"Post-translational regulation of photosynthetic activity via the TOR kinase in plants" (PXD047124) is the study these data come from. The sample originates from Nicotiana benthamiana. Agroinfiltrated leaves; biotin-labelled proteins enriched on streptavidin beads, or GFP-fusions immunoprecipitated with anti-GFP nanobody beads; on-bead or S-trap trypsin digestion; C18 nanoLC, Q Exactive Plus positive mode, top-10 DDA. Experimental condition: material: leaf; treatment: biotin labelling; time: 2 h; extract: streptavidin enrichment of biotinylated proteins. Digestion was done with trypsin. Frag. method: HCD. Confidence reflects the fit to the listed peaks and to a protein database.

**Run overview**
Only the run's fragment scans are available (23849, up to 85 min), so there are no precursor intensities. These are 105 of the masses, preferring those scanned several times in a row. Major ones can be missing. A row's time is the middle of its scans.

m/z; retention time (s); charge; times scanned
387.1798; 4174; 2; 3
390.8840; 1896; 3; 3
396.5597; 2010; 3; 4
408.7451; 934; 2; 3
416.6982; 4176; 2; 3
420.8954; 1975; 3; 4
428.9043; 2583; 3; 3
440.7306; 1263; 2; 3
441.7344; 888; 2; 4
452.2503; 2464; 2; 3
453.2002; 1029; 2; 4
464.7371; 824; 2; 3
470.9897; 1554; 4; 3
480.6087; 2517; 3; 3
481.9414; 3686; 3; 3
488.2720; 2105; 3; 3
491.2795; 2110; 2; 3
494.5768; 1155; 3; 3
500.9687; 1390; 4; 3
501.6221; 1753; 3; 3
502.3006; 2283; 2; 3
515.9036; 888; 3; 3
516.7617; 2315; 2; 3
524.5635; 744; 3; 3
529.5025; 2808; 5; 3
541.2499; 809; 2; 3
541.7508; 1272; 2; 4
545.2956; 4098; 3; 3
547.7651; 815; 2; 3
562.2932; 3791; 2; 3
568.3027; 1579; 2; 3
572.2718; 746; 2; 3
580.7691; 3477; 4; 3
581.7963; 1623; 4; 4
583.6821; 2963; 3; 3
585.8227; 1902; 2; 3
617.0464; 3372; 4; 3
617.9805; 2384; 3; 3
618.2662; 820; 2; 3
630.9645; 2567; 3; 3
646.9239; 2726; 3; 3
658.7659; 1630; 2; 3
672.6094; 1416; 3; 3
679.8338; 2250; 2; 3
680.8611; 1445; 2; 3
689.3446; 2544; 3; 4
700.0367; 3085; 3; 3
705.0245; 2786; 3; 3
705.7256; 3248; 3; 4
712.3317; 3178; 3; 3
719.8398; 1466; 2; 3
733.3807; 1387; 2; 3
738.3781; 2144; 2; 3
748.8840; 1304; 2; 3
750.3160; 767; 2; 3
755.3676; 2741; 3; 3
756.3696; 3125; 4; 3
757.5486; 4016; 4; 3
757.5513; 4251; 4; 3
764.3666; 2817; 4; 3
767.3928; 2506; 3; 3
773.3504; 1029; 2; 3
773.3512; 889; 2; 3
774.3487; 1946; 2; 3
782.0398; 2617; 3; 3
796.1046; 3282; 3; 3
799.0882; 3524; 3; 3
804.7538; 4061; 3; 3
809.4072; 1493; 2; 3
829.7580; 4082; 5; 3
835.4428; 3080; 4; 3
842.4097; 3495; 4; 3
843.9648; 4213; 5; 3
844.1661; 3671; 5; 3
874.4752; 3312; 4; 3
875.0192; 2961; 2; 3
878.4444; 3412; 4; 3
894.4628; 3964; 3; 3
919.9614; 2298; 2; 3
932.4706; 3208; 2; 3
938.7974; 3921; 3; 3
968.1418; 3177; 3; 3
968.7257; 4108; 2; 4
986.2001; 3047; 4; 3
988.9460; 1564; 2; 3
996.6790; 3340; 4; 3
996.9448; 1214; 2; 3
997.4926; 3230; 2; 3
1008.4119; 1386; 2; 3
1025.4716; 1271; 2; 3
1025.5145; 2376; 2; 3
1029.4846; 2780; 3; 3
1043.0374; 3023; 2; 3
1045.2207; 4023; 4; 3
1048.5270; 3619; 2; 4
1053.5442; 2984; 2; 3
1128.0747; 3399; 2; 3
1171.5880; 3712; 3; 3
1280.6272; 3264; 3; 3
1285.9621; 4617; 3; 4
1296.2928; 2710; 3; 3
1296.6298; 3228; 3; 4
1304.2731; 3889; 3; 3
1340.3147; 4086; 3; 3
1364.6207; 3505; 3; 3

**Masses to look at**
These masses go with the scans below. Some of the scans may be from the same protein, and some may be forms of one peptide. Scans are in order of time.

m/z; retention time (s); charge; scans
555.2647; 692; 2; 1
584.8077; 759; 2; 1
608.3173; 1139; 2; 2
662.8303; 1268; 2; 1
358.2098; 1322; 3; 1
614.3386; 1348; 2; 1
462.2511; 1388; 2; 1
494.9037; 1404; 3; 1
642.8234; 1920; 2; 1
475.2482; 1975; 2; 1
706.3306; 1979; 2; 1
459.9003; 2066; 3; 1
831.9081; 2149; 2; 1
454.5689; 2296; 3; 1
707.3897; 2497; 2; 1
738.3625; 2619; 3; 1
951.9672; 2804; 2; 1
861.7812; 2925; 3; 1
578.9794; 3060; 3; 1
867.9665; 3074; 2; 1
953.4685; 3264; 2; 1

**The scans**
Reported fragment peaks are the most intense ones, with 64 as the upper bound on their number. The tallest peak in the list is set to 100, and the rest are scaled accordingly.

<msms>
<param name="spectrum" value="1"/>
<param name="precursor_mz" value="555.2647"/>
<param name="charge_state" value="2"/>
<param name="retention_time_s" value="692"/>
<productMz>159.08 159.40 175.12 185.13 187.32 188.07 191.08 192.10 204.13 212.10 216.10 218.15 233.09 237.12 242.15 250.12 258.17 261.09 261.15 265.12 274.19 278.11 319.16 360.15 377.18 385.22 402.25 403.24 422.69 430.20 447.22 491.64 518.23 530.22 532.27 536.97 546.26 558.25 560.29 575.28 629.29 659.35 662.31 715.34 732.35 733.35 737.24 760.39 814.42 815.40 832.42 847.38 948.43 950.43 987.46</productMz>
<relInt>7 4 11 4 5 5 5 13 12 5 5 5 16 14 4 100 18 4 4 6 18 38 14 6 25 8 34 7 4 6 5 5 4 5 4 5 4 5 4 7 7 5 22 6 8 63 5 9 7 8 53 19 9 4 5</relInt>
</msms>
Assignment: NYVASQQN(deam)GK
Match confidence: firm, 99%
Fragment ions: 250.12 = a2+; 733.35 = y7+; 832.42 = y8+; 278.11 = b2+; 377.18 = b3+; 662.31 = y6+; 319.16 = y3+; 204.13 = y2+; 815.40 = y8-NH3+; 575.28 = y5+; 159.08 = internal-AS; 430.20 = y4-NH3+; 360.15 = b3-NH3+; 715.34 = y7-H2O+; 447.22 = y4+; 558.25 = y5-NH3+; 216.10 = internal-SQ; 518.23 = b5-NH3+; 546.26 = precursor-H2O++; 261.09 = b2-NH3+

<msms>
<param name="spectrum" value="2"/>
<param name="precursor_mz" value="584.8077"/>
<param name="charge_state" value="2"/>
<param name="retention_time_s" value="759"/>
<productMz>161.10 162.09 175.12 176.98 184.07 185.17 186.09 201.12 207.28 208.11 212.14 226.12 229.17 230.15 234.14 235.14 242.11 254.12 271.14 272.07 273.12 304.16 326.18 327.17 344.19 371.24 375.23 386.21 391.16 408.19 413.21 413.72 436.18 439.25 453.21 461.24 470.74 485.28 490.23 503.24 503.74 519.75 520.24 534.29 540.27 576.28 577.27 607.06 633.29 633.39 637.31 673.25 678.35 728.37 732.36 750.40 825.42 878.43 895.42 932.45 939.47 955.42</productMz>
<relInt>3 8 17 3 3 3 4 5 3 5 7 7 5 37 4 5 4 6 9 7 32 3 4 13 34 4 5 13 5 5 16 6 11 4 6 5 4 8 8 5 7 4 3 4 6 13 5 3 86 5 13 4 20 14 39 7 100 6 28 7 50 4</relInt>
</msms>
Assignment: TKNPGGEVPNR
Match confidence: firm, 99%
Fragment ions: 825.42 = y8+; 939.47 = y9+; 230.15 = b2+; 344.19 = b3+; 175.12 = y1+; 413.21 = y8++; 728.37 = y7+; 386.21 = y3+; 327.17 = b3-NH3+; 485.28 = y4+; 212.14 = b2-H2O+; 461.24 = y9-H2O++; 326.18 = b3-H2O+

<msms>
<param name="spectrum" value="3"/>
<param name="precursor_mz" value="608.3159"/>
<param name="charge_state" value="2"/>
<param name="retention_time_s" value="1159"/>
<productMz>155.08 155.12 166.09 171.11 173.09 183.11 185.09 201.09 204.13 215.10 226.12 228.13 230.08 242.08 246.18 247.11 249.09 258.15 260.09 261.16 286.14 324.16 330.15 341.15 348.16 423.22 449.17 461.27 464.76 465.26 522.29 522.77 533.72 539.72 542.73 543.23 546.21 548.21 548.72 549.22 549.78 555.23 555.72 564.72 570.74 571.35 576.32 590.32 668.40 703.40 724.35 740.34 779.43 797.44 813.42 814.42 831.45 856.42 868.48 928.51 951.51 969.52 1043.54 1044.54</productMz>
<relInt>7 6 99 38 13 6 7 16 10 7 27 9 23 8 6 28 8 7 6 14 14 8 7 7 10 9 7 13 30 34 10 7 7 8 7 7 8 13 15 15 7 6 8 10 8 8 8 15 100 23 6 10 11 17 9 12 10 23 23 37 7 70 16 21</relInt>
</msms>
Assignment: VM(ox)TAEPPEVVK
Match confidence: firm, 99%
Fragment ions: 668.40 = y6+; 969.52 = y9+; 247.11 = b2+; 868.48 = y8+; 797.44 = y7+; 779.43 = y7-H2O+; 522.29 = internal-PPEVV; 348.16 = b3+; 423.22 = internal-PPEV; 324.16 = internal-EPP; 576.32 = precursor-CH4SO++; 571.35 = y5+; 549.78 = y10-H2O++; 951.51 = y9-H2O+; 449.17 = internal-M(ox)TAE; 330.15 = b3-H2O+; 246.18 = y2+; 183.11 = b2-CH4SO+

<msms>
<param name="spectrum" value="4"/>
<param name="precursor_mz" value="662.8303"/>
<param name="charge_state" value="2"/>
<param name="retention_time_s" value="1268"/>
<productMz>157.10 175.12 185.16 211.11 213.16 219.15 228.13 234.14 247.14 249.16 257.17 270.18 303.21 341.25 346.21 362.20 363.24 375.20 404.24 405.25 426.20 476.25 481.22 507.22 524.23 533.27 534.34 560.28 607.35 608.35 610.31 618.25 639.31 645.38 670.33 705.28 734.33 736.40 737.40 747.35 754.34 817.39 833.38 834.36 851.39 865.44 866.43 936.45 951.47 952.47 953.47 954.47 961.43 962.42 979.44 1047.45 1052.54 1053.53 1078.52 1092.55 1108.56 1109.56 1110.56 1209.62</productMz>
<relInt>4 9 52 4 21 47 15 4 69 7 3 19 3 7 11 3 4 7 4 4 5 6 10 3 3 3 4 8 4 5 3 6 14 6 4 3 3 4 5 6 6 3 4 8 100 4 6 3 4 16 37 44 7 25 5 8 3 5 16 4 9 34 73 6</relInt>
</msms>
Assignment: VFVQPDYNQSK
Match confidence: firm, 99%
Fragment ions: 851.39 = y7+; 247.14 = b2+; 219.15 = a2+; 962.42 = y8-NH3+; 1078.52 = y9+; 228.13 = internal-VQ; 639.31 = y5+; 346.21 = b3+; 481.22 = y8-H2O++; 834.36 = y7-NH3+; 961.43 = y8-H2O+; 375.20 = internal-FVQ; 476.25 = y4+; 618.25 = internal-PDYNQ; 754.34 = y6+; 979.44 = y8+; 426.20 = y7++; 833.38 = y7-H2O+; 234.14 = y2+; 362.20 = y3+; 705.28 = internal-PDYNQS

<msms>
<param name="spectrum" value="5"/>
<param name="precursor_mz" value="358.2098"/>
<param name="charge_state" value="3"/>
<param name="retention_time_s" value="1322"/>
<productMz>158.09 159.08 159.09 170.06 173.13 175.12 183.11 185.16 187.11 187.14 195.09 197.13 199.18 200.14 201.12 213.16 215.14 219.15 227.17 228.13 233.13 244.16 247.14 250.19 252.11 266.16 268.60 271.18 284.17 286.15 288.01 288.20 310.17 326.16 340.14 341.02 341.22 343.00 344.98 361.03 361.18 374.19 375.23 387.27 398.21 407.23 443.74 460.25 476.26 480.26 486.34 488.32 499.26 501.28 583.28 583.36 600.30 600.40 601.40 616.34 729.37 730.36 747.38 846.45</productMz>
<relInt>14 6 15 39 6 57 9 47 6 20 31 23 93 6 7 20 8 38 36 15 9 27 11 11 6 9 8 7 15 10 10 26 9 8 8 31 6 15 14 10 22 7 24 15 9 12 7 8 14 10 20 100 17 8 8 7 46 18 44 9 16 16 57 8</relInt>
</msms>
Assignment: IIVFTTNHK
Match confidence: good, 90%
Next best: VIIFTTNHK, speculative, 5%
Fragment ions (best match): 199.18 = a2+; 747.38 = y6+; 600.30 = y5+; 227.17 = b2+; 499.26 = y4+; 729.37 = y6-H2O+; 730.36 = y6-NH3+; 284.17 = y2+; 398.21 = y3+; 266.16 = y2-H2O+; 583.28 = y5-NH3+; 846.45 = y7+; 374.19 = y6++

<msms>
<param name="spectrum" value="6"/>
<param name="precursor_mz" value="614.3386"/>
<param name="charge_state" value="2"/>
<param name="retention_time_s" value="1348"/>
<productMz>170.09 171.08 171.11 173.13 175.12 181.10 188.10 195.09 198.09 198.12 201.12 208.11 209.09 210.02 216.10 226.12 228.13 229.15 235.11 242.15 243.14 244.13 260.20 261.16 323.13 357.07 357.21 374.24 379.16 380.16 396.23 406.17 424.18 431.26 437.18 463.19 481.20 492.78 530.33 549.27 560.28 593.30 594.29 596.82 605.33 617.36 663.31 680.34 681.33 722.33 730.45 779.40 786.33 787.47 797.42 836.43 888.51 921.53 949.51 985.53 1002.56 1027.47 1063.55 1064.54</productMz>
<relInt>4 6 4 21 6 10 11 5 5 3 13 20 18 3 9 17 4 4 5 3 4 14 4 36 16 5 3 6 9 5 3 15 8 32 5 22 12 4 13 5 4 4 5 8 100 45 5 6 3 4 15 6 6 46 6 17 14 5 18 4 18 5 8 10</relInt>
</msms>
Assignment: QPNTGLSVGLNK
Match confidence: firm, 99%
Fragment ions: 605.33 = precursor-H2O++; 787.47 = y8+; 617.36 = y6+; 261.16 = y2+; 431.26 = y4+; 173.13 = internal-LS-CO; 208.11 = b2-H2O+; 949.51 = b10-H2O+; 1002.56 = y10+; 209.09 = b2-NH3+; 836.43 = b9-H2O+; 226.12 = b2+; 323.13 = b3-NH3+; 730.45 = y7+; 244.13 = y2-NH3+; 888.51 = y9+; 530.33 = y5+; 201.12 = internal-LS; 481.20 = b5-NH3+; 188.10 = internal-NT-CO; 1064.54 = b11-NH3+; 216.10 = internal-NT; 1063.55 = b11-H2O+; 424.18 = b4-NH3+; 797.42 = b8+; 680.34 = b7-H2O+; 374.24 = y3+; 779.40 = b8-H2O+; 198.09 = internal-NT-H2O; 594.29 = b6-NH3+; 171.11 = internal-GL; 593.30 = b6-H2O+; 228.13 = internal-LN; 492.78 = y10-H2O++; 985.53 = y10-NH3+; 243.14 = y2-H2O+; 357.21 = y3-NH3+; 198.12 = a2+

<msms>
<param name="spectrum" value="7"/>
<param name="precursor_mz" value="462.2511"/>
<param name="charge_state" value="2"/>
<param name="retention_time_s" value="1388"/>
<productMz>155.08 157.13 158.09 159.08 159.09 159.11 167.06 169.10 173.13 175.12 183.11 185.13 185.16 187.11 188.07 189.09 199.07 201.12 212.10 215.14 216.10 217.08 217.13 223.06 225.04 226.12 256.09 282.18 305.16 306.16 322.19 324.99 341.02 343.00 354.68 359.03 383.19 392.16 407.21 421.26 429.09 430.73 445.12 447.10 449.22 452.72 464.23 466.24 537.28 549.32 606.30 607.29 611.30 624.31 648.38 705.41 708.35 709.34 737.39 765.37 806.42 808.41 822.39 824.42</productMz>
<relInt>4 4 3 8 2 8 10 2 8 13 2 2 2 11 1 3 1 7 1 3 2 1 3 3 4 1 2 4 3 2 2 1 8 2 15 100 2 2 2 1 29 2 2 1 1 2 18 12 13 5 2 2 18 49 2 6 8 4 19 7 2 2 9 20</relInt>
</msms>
Assignment: VSISAGSFR
Match confidence: firm, 99%
Fragment ions: 624.31 = y6+; 824.42 = y8+; 737.39 = y7+; 175.12 = y1+; 537.28 = y5+; 466.24 = y4+; 187.11 = b2+; 159.11 = a2+; 282.18 = b3-H2O+; 158.09 = y1-NH3+; 305.16 = y2-NH3+; 607.29 = y6-NH3+; 806.42 = y8-H2O+; 169.10 = b2-H2O+; 322.19 = y2+; 606.30 = y6-H2O+; 449.22 = y4-NH3+
Probable co-eluting peptide: TGGPFGTMR, charge 2, m/z 462.22; its peaks: 159.08 = b2+; 216.10 = b3+; 407.21 = y3+; 464.23 = y4+; 611.30 = y5+; 708.35 = y6+; 765.37 = y7+; 822.39 = y8+

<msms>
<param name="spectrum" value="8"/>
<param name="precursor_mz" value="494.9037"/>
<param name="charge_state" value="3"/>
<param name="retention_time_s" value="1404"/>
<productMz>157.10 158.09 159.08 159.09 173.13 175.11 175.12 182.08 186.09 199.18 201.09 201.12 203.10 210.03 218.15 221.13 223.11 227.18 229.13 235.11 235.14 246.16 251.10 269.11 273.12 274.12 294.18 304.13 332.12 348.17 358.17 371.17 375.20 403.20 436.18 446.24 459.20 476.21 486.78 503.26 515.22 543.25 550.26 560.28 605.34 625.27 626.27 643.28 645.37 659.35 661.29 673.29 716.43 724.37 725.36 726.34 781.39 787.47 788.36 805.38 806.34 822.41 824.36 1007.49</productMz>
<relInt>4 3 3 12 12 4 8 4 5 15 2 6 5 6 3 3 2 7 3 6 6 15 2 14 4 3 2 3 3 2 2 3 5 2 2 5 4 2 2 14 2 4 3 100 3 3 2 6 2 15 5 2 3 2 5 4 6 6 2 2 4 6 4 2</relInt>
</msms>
Assignment: TTWSGQYVGGAEAR
Match confidence: firm, 99%
Fragment ions: 560.28 = y6+; 659.35 = y7+; 246.16 = y2+; 503.26 = y5+; 159.09 = imm. W; 175.12 = y1+; 822.41 = y8+; 643.28 = b6-H2O+; 375.20 = y3+; 186.09 = internal-GQ; 203.10 = b2+; 446.24 = y4+; 175.11 = a2+; 273.12 = internal-SGQ; 157.10 = internal-VG; 806.34 = b7-H2O+; 824.36 = b7+; 543.25 = y6-NH3+; 459.20 = internal-WSGQ; 158.09 = y1-NH3+; 371.17 = b3-H2O+; 274.12 = internal-WS; 229.13 = y2-NH3+; 403.20 = y8-NH3++; 201.09 = internal-AE; 476.21 = b4+; 805.38 = y8-NH3+; 436.18 = internal-SGQY; 358.17 = y3-NH3+; 1007.49 = y10+

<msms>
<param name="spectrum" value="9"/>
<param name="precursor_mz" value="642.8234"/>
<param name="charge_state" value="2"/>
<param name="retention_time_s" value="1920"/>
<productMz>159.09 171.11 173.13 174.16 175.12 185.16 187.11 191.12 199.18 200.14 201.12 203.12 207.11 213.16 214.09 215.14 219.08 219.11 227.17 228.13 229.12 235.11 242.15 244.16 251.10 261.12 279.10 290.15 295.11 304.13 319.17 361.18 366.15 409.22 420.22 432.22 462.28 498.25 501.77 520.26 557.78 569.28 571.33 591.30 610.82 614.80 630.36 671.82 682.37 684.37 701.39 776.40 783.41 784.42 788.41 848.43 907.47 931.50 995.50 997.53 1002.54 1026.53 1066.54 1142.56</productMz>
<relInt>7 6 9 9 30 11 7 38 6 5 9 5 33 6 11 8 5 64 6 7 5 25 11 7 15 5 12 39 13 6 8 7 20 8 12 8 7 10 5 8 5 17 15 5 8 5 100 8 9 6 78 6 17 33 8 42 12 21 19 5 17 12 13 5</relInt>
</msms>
Assignment: FAAFM(ox)APLTSGR
Match confidence: firm, 99%
Fragment ions: 630.36 = y6+; 701.39 = y7+; 219.11 = b2+; 848.43 = y8+; 290.15 = b3+; 191.12 = a2+; 175.12 = y1+; 931.50 = y9-CH4SO+; 366.15 = internal-AFM(ox); 995.50 = y9+; 1002.54 = y10-CH4SO+; 295.11 = internal-FM(ox); 1066.54 = y10+; 420.22 = y4+; 498.25 = y9++; 319.17 = y3+; 215.14 = internal-LT; 610.82 = precursor-CH4SO++; 520.26 = b5-CH4SO+; 684.37 = y7-NH3+; 219.08 = internal-M(ox)A

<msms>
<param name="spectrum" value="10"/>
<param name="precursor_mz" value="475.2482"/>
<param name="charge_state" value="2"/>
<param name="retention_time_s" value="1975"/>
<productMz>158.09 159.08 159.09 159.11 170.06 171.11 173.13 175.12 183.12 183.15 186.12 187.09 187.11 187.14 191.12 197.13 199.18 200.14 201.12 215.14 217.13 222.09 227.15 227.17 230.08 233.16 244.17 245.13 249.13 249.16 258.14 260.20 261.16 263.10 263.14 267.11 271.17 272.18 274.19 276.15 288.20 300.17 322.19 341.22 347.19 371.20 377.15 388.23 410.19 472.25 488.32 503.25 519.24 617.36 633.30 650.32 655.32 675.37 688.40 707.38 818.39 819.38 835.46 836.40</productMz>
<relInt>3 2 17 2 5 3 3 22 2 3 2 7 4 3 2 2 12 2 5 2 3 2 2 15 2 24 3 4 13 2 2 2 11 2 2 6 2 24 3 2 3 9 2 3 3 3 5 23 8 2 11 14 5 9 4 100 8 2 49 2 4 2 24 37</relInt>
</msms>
Assignment: IWFDNVR
Match confidence: firm, 99%
Fragment ions: 650.32 = y5+; 836.40 = y6+; 272.18 = a2+; 388.23 = y3+; 175.12 = y1+; 159.09 = imm. W; 503.25 = y4+; 300.17 = b2+; 410.19 = y6-NH3++; 377.15 = internal-FDN; 818.39 = y6-H2O+; 633.30 = y5-NH3+; 158.09 = y1-NH3+; 274.19 = y2+; 371.20 = y3-NH3+; 230.08 = internal-DN; 263.10 = internal-FD
Probable co-eluting peptide: IFAESILR, charge 2, m/z 474.78; its peaks: 261.16 = b2+; 288.20 = y2+; 488.32 = y4+; 617.36 = y5+; 688.40 = y6+; 835.46 = y7+

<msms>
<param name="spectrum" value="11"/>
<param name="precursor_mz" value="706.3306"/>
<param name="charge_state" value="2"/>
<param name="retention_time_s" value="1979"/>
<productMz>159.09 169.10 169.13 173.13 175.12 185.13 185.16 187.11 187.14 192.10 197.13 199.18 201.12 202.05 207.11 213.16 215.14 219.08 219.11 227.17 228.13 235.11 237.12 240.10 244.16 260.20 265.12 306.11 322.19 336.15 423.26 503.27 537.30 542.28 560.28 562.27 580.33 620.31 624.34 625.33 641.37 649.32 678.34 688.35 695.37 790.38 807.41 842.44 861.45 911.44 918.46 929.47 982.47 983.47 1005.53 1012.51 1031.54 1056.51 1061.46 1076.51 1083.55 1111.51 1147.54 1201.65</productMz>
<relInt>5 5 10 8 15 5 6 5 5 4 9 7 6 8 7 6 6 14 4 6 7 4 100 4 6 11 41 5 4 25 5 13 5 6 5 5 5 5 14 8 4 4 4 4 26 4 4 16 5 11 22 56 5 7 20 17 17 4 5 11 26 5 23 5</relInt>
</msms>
Assignment: TYAM(ox)SFASNYLK
Match confidence: firm, 99%
Fragment ions: 237.12 = a2+; 929.47 = y8+; 265.12 = b2+; 1083.55 = y10-CH4SO+; 695.37 = y6+; 336.15 = b3+; 1147.54 = y10+; 1012.51 = y9-CH4SO+; 842.44 = y7+; 624.34 = y5+; 219.08 = internal-AM(ox); 1076.51 = y9+; 260.20 = y2+; 207.11 = internal-YA-CO; 306.11 = internal-AM(ox)S; 423.26 = y3+; 537.30 = y4+; 219.11 = internal-FA; 235.11 = internal-YA; 678.34 = y6-NH3+

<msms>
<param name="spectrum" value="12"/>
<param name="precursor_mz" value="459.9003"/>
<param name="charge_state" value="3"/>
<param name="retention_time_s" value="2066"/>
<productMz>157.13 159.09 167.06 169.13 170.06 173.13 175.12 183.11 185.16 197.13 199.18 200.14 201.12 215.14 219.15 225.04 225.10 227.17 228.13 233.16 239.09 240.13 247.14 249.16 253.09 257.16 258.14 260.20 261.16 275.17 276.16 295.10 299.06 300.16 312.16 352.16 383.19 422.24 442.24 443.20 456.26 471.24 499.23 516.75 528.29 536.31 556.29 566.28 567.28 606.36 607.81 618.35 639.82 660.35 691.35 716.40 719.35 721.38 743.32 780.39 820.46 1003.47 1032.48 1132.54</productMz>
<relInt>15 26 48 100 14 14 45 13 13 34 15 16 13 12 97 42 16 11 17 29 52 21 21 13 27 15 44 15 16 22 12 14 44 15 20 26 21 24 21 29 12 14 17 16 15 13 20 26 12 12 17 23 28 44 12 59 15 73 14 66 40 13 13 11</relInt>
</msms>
Assignment: VFVDHPM(ox)FLEK
Match confidence: firm, 99%
Fragment ions: 219.15 = a2+; 780.39 = y6+; 716.40 = y6-CH4SO+; 258.14 = y2-H2O+; 639.82 = y10++; 352.16 = internal-VDH; 566.28 = y9++; 247.14 = b2+; 499.23 = internal-FVDH; 607.81 = y10-CH4SO++; 516.75 = y8++; 1032.48 = y8+; 536.31 = y4+; 276.16 = y2+

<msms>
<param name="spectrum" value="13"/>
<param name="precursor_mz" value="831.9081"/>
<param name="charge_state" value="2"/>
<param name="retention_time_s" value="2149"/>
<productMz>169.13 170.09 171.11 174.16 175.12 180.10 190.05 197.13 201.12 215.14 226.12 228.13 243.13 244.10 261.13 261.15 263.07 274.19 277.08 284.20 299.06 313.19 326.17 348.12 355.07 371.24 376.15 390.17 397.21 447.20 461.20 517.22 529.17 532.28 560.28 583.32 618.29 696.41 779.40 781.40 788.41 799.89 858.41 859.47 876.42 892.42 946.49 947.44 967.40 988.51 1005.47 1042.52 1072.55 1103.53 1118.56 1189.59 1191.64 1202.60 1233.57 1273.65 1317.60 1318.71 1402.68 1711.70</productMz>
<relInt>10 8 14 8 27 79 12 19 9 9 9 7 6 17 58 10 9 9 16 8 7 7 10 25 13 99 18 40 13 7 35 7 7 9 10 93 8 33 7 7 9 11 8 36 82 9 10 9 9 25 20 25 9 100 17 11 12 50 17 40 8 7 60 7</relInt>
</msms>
Assignment: LM(ox)EAVDEYIPDPVR
Match confidence: firm, 99%
Fragment ions: 1103.53 = y9+; 371.24 = y3+; 583.32 = y5+; 1402.68 = y12+; 261.13 = b2+; 1202.60 = y10+; 1273.65 = y11+; 390.17 = b3+; 859.47 = y7+; 461.20 = b4+; 696.41 = y6+; 175.12 = y1+; 348.12 = internal-M(ox)EA; 988.51 = y8+; 197.13 = b2-CH4SO+; 277.08 = internal-M(ox)E; 171.11 = internal-AV; 397.21 = b4-CH4SO+; 560.28 = b5+; 326.17 = b3-CH4SO+; 532.28 = a5+; 967.40 = b8+; 274.19 = y2+

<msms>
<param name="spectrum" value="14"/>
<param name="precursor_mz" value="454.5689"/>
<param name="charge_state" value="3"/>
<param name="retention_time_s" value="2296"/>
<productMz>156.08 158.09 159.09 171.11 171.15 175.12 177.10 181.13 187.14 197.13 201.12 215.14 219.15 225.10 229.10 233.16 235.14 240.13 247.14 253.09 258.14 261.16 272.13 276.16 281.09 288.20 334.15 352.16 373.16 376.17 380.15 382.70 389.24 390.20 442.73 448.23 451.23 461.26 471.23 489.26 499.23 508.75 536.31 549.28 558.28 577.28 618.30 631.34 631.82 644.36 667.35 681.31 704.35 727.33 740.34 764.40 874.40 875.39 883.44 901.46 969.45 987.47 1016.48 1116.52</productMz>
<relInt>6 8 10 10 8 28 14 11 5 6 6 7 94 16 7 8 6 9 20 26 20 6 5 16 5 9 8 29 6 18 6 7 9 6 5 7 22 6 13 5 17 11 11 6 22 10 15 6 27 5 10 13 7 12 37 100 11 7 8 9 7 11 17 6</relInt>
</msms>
Against scan 12, the neutral mass is about 15.99 Da lighter. The peaks in common include that scan's b2+, y2+ and y4+. Moved by the same mass, divided by the ion's charge: that scan's y6+ to 764.40, y8+ to 1016.48, y8++ to 508.75, y9++ to 558.28, y10++ to 631.82.
Assignment: VFVDHPMFLEK
Match confidence: firm, 99%
Fragment ions: 764.40 = y6+; 219.15 = a2+; 352.16 = internal-VDH; 631.82 = y10++; 253.09 = internal-DH; 558.28 = y9++; 451.23 = y7++; 258.14 = y2-H2O+; 247.14 = b2+; 376.17 = internal-PMF; 1016.48 = y8+; 499.23 = internal-FVDH; 225.10 = internal-DH-CO; 276.16 = y2+; 618.30 = internal-PMFLE; 536.31 = y4+; 508.75 = y8++; 667.35 = y5+; 901.46 = y7+; 389.24 = y3+; 233.16 = internal-FL-CO; 883.44 = y7-H2O+; 229.10 = internal-PM; 382.70 = y6++; 549.28 = y9-H2O++; 261.16 = internal-FL; 390.20 = internal-FLE; 489.26 = internal-PMFL

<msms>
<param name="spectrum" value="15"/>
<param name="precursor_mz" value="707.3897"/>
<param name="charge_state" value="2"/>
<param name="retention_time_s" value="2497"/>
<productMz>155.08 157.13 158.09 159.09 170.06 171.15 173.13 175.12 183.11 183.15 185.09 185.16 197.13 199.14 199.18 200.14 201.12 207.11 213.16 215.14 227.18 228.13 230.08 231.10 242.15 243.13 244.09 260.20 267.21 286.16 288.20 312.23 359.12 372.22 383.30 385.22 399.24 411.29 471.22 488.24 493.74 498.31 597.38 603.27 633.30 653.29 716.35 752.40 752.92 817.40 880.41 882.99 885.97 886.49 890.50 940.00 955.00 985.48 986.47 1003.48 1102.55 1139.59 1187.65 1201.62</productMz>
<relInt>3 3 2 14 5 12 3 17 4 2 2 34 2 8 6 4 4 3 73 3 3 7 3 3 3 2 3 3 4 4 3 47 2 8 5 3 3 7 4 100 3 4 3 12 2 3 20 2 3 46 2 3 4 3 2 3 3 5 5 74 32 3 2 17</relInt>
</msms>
Assignment: LVVVWTLDPSER
Match confidence: firm, 99%
Fragment ions: 488.24 = y4+; 1003.48 = y8+; 213.16 = b2+; 312.23 = b3+; 817.40 = y7+; 185.16 = a2+; 1102.55 = y9+; 716.35 = y6+; 1201.62 = y10+; 175.12 = y1+; 159.09 = imm. W; 171.15 = internal-VV-CO; 603.27 = y5+; 199.14 = internal-VV; 411.29 = b4+; 383.30 = a4+; 985.48 = y8-H2O+; 471.22 = y4-NH3+; 286.16 = internal-VW; 597.38 = b5+; 385.22 = internal-VVW; 215.14 = internal-TL; 493.74 = y8-NH3++; 197.13 = internal-TL-H2O; 185.09 = internal-PS; 158.09 = y1-NH3+

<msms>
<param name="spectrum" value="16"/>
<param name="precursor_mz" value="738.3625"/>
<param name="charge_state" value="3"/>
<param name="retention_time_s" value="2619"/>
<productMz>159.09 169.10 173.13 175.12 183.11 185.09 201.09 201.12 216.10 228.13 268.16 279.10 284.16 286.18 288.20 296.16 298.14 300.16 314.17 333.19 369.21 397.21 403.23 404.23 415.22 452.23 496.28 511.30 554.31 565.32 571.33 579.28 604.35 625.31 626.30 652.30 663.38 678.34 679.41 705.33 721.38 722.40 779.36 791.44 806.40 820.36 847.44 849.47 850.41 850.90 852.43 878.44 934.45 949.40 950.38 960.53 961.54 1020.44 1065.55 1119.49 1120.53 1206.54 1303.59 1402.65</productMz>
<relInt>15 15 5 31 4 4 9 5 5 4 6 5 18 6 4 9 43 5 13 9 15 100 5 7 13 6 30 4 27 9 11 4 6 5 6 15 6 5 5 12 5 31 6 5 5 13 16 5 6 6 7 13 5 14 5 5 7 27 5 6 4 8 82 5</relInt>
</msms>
Assignment: (ac)-ASLTVPAEVPSVAEDC(cam)EQLR
Match confidence: firm, 99%
Fragment ions: 397.21 = b4-H2O+; 1303.59 = y11+; 298.14 = internal-PAE; 175.12 = y1+; 496.28 = b5-H2O+; 1020.44 = y8+; 284.16 = internal-VPS; 169.10 = internal-PA; 369.21 = internal-TVPA; 652.30 = y11++; 949.40 = y7+; 820.36 = y6+; 415.22 = b4+; 314.17 = b3+; 705.33 = y5+; 201.09 = b2+; 296.16 = b3-H2O+; 1206.54 = y10+; 286.18 = a3+; 268.16 = internal-VPA; 201.12 = internal-SL; 1402.65 = y12+; 173.13 = internal-SL-CO; 300.16 = internal-AEV; 185.09 = internal-PS; 288.20 = y2+; 183.11 = internal-SL-H2O

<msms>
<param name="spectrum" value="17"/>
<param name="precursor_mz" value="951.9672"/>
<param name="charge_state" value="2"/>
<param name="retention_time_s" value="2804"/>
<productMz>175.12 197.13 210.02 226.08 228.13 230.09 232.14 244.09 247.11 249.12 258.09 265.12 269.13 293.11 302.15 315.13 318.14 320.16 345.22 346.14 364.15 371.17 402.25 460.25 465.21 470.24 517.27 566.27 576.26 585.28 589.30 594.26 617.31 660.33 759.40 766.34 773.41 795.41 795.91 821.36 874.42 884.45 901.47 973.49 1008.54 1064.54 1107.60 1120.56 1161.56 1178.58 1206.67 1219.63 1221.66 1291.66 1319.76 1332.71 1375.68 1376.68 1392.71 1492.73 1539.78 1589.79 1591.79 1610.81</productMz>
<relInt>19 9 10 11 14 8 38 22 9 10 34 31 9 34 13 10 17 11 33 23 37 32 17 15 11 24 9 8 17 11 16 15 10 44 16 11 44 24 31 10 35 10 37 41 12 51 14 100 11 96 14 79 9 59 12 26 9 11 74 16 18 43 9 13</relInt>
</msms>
Assignment: EYAFTLNYQLAEDLGR
Match confidence: firm, 99%
Fragment ions: 1178.58 = y10+; 1392.71 = y12+; 1291.66 = y11+; 1064.54 = y9+; 773.41 = y7+; 660.33 = y6+; 232.14 = y2+; 364.15 = b3+; 901.47 = y8+; 293.11 = b2+; 345.22 = y3+; 265.12 = a2+; 346.14 = b3-H2O+; 175.12 = y1+; 1539.78 = y13+; 589.30 = y5+; 594.26 = b5-H2O+; 460.25 = y4+; 228.13 = internal-LN; 302.15 = internal-AFT-H2O; 1610.81 = y14+; 1376.68 = y12-NH3+ isotope; 320.16 = internal-AFT; 1161.56 = y10-NH3+; 249.12 = internal-FT; 884.45 = y8-NH3+; 1375.68 = y12-NH3+

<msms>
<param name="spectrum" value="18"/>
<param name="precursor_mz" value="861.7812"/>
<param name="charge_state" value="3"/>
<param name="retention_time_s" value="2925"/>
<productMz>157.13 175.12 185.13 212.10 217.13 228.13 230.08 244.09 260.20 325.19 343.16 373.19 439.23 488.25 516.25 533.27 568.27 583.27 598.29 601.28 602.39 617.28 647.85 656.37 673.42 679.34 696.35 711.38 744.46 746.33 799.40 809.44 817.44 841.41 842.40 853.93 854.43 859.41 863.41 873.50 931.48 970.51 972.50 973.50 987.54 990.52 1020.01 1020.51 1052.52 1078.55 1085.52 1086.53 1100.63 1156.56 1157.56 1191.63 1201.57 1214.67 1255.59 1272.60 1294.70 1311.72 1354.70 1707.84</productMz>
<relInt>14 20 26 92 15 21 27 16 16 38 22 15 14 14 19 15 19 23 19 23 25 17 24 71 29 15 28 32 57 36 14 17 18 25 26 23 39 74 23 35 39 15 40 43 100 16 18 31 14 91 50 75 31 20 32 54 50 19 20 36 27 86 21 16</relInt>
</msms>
Assignment: YPLNEEILNDAPNINEAATQLIK
Match confidence: firm, 98%
Fragment ions: 987.54 = y9+; 212.10 = internal-PN; 1311.72 = y12+; 859.41 = b7+; 656.37 = y12++; 744.46 = y7+; 1201.57 = b10+; 973.50 = b8+ isotope; 972.50 = b8+; 325.19 = internal-PLN; 1272.60 = b11+; 746.33 = b6+; 873.50 = y8+; 1100.63 = y10+; 673.42 = y6+; 696.35 = internal-PLNEEI; 230.08 = internal-ND; 1294.70 = y12-NH3+; 842.40 = b7-NH3+; 602.39 = y5+; 841.41 = b7-H2O+; 647.85 = y12-NH3++; 583.27 = internal-PLNEE; 343.16 = internal-LND; 228.13 = internal-LN; 1255.59 = b11-NH3+; 568.27 = internal-PNINE; 1214.67 = y11+; 617.28 = b5+; 260.20 = y2+; 244.09 = internal-NE; 970.51 = y9-NH3+; 488.25 = b4+; 439.23 = internal-PNIN

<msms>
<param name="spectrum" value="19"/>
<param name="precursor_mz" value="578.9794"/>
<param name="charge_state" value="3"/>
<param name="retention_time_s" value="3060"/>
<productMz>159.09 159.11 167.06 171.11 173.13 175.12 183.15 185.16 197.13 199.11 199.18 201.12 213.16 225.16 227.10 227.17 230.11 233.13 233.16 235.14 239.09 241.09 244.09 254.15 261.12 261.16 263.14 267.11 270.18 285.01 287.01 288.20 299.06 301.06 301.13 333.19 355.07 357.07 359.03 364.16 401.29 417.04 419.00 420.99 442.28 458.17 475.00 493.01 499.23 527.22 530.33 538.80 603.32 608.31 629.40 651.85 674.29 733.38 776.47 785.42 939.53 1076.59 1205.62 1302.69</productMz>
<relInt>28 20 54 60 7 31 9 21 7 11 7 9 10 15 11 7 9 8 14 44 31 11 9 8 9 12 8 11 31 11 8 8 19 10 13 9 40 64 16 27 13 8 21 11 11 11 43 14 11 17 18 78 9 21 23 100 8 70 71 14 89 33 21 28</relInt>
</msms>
Assignment: GLVYPEHYFVE(me)VLR
Match confidence: tentative, 55%
Fragment ions: 651.85 = y10++; 939.53 = y7+; 538.80 = y8++; 776.47 = y6+; 733.38 = y11++; 171.11 = b2+; 235.14 = internal-VY-CO; 1076.59 = y8+; 175.12 = y1+; 270.18 = b3+; 1302.69 = y10+; 364.16 = internal-PEH; 629.40 = y5+; 1205.62 = y9+; 185.16 = internal-LV-CO; 530.33 = y4+; 527.22 = internal-YPEH; 301.13 = internal-HY; 227.10 = internal-PE; 267.11 = internal-EH; 199.11 = internal-PE-CO; 213.16 = internal-LV; 261.12 = internal-YP; 603.32 = y9++; 263.14 = internal-VY; 233.13 = internal-YP-CO; 288.20 = y2+

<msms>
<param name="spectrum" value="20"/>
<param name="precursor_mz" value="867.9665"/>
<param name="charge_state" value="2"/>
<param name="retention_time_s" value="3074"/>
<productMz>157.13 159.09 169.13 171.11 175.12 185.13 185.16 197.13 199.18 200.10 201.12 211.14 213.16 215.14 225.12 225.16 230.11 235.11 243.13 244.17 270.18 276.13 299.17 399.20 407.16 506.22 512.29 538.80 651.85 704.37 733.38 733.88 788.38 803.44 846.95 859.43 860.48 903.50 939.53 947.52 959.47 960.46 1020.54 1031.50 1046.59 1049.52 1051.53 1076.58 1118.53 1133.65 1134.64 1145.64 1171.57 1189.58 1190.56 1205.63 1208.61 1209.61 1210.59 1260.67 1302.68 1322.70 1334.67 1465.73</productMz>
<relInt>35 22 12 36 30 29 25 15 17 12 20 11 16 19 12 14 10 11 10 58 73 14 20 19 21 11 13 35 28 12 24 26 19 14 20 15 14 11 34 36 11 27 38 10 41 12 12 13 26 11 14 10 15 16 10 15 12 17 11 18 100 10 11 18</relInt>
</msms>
Assignment: GLVYPEHYFVE(me)VLR
Match confidence: fair, 80%
Fragment ions: 1302.68 = y10+; 270.18 = b3+; 171.11 = b2+; 538.80 = y8++; 939.53 = y7+; 175.12 = y1+; 651.85 = y10++; 733.88 = y11++ isotope; 733.38 = y11++; 1465.73 = y11+; 1205.63 = y9+; 512.29 = b5-H2O+; 1076.58 = y8+; 959.47 = b8+

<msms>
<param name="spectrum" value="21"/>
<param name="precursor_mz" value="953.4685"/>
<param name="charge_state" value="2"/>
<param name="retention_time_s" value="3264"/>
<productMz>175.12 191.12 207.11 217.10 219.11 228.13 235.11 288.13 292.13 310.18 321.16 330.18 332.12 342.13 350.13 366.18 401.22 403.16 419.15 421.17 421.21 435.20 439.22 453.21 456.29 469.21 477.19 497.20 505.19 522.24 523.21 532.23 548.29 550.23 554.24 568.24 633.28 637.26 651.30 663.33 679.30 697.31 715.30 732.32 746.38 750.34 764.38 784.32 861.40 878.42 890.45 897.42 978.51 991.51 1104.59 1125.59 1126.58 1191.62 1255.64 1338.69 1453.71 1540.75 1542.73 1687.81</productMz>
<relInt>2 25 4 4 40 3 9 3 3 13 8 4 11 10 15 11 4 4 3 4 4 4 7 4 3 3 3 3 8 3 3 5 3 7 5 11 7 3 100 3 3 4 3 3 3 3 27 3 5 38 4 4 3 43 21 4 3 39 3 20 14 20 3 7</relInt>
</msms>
Assignment: FAFSDFSLLNLPDEYK
Match confidence: firm, 99%
Fragment ions: 651.30 = y5+; 991.51 = y8+; 219.11 = b2+; 1191.62 = y10+; 878.42 = y7+; 764.38 = y6+; 191.12 = a2+; 1104.59 = y9+; 1338.69 = y11+; 1540.75 = y13+; 350.13 = internal-FSD; 1453.71 = y12+; 310.18 = y2+; 568.24 = b5+; 332.12 = internal-FSD-H2O; 366.18 = b3+; 342.13 = internal-PDE; 235.11 = internal-FS; 505.19 = internal-PDEY; 1687.81 = y14+; 633.28 = y5-H2O+; 439.22 = y3+; 550.23 = b5-H2O+; 554.24 = y4+; 861.40 = y7-NH3+; 207.11 = internal-FS-CO; 421.17 = internal-AFSD; 435.20 = b4-H2O+; 217.10 = internal-FS-H2O; 453.21 = b4+; 421.21 = y3-H2O+; 897.42 = b8-H2O+; 497.20 = internal-FSDF; 228.13 = internal-LN; 784.32 = b7-H2O+; 715.30 = b6+; 1255.64 = b11+

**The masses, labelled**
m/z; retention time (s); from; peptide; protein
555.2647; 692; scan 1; NYVASQQN(deam)GK; SIR1
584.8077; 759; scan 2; TKNPGGEVPNR; SIR1
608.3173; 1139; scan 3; VM(ox)TAEPPEVVK; SIR1
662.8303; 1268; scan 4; VFVQPDYNQSK; Acyl-coenzyme A oxidase (A0A1U7X921)
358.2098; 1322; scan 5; IIVFTTNHK; AAA-ATPase At3g50940 (A0A1S3YKD5)
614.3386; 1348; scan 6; QPNTGLSVGLNK; 60S ribosomal protein L36 (A0A1U7W0G4)
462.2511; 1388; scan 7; VSISAGSFR; AAA-ATPase At3g50940 (A0A1S3YKD5)
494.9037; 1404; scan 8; TTWSGQYVGGAEAR; Streptavidin (P22629) of Streptomyces avidinii, a contaminant
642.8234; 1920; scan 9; FAAFM(ox)APLTSGR; Acyl-coenzyme A oxidase (A0A1U7X921)
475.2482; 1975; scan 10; IWFDNVR; Acyl-coenzyme A oxidase (A0A1U7X921)
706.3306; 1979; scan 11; TYAM(ox)SFASNYLK; Acyl-coenzyme A oxidase (A0A1U7X921)
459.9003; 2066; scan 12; VFVDHPM(ox)FLEK; Starch synthase, chloroplastic/amyloplastic (A0A1U7VWZ3)
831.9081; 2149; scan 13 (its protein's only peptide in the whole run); LM(ox)EAVDEYIPDPVR; Elongation factor Tu (A0A1U7X8S3) (rests on one peptide)
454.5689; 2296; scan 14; VFVDHPMFLEK; Starch synthase, chloroplastic/amyloplastic (A0A1U7VWZ3)
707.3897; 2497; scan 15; LVVVWTLDPSER; X511
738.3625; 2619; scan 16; (ac)-ASLTVPAEVPSVAEDC(cam)EQLR; X511
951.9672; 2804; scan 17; EYAFTLNYQLAEDLGR; Acyl-coenzyme A oxidase (A0A1U7X921)
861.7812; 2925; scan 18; YPLNEEILNDAPNINEAATQLIK; SIR1
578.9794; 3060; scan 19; GLVYPEHYFVE(me)VLR (uncertain); X511, if the peptide is right
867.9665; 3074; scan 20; GLVYPEHYFVE(me)VLR (uncertain); X511, if the peptide is right
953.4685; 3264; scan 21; FAFSDFSLLNLPDEYK; Starch synthase, chloroplastic/amyloplastic (A0A1U7VWZ3)

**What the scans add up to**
- Scans 1, 2, 3 and 18: 4 peptides of Sulfite reductase 1 [ferredoxin], chloroplastic (SIR1, O82802, Nicotiana tabacum). These scans cover residues 88-110, 134-144, 247-257 and 681-690 of its 693 residues.
- Scans 4, 9, 10, 11 and 17: 5 peptides of Acyl-coenzyme A oxidase (LOC104232031, A0A1U7X921, Nicotiana sylvestris). These scans cover residues 96-106, 298-304, 334-345, 401-412 and 565-580 of its 686 residues.
- Scans 5 and 7: 2 peptides of AAA-ATPase At3g50940 (LOC107777233, A0A1S3YKD5, Nicotiana tabacum). These scans cover residues 89-97 and 378-386 of its 502 residues.
- Scans 12, 14 and 21: 2 peptides of Starch synthase, chloroplastic/amyloplastic (LOC104222724, A0A1U7VWZ3, Nicotiana sylvestris). These scans cover residues 168-178 and 277-292 of its 614 residues.
- Scans 15 and 16: 2 peptides of Annexin (X511, O24131, Nicotiana tabacum). These scans cover residues 2-21 and 76-87 of its 314 residues. Scans 19 and 20 may belong here too.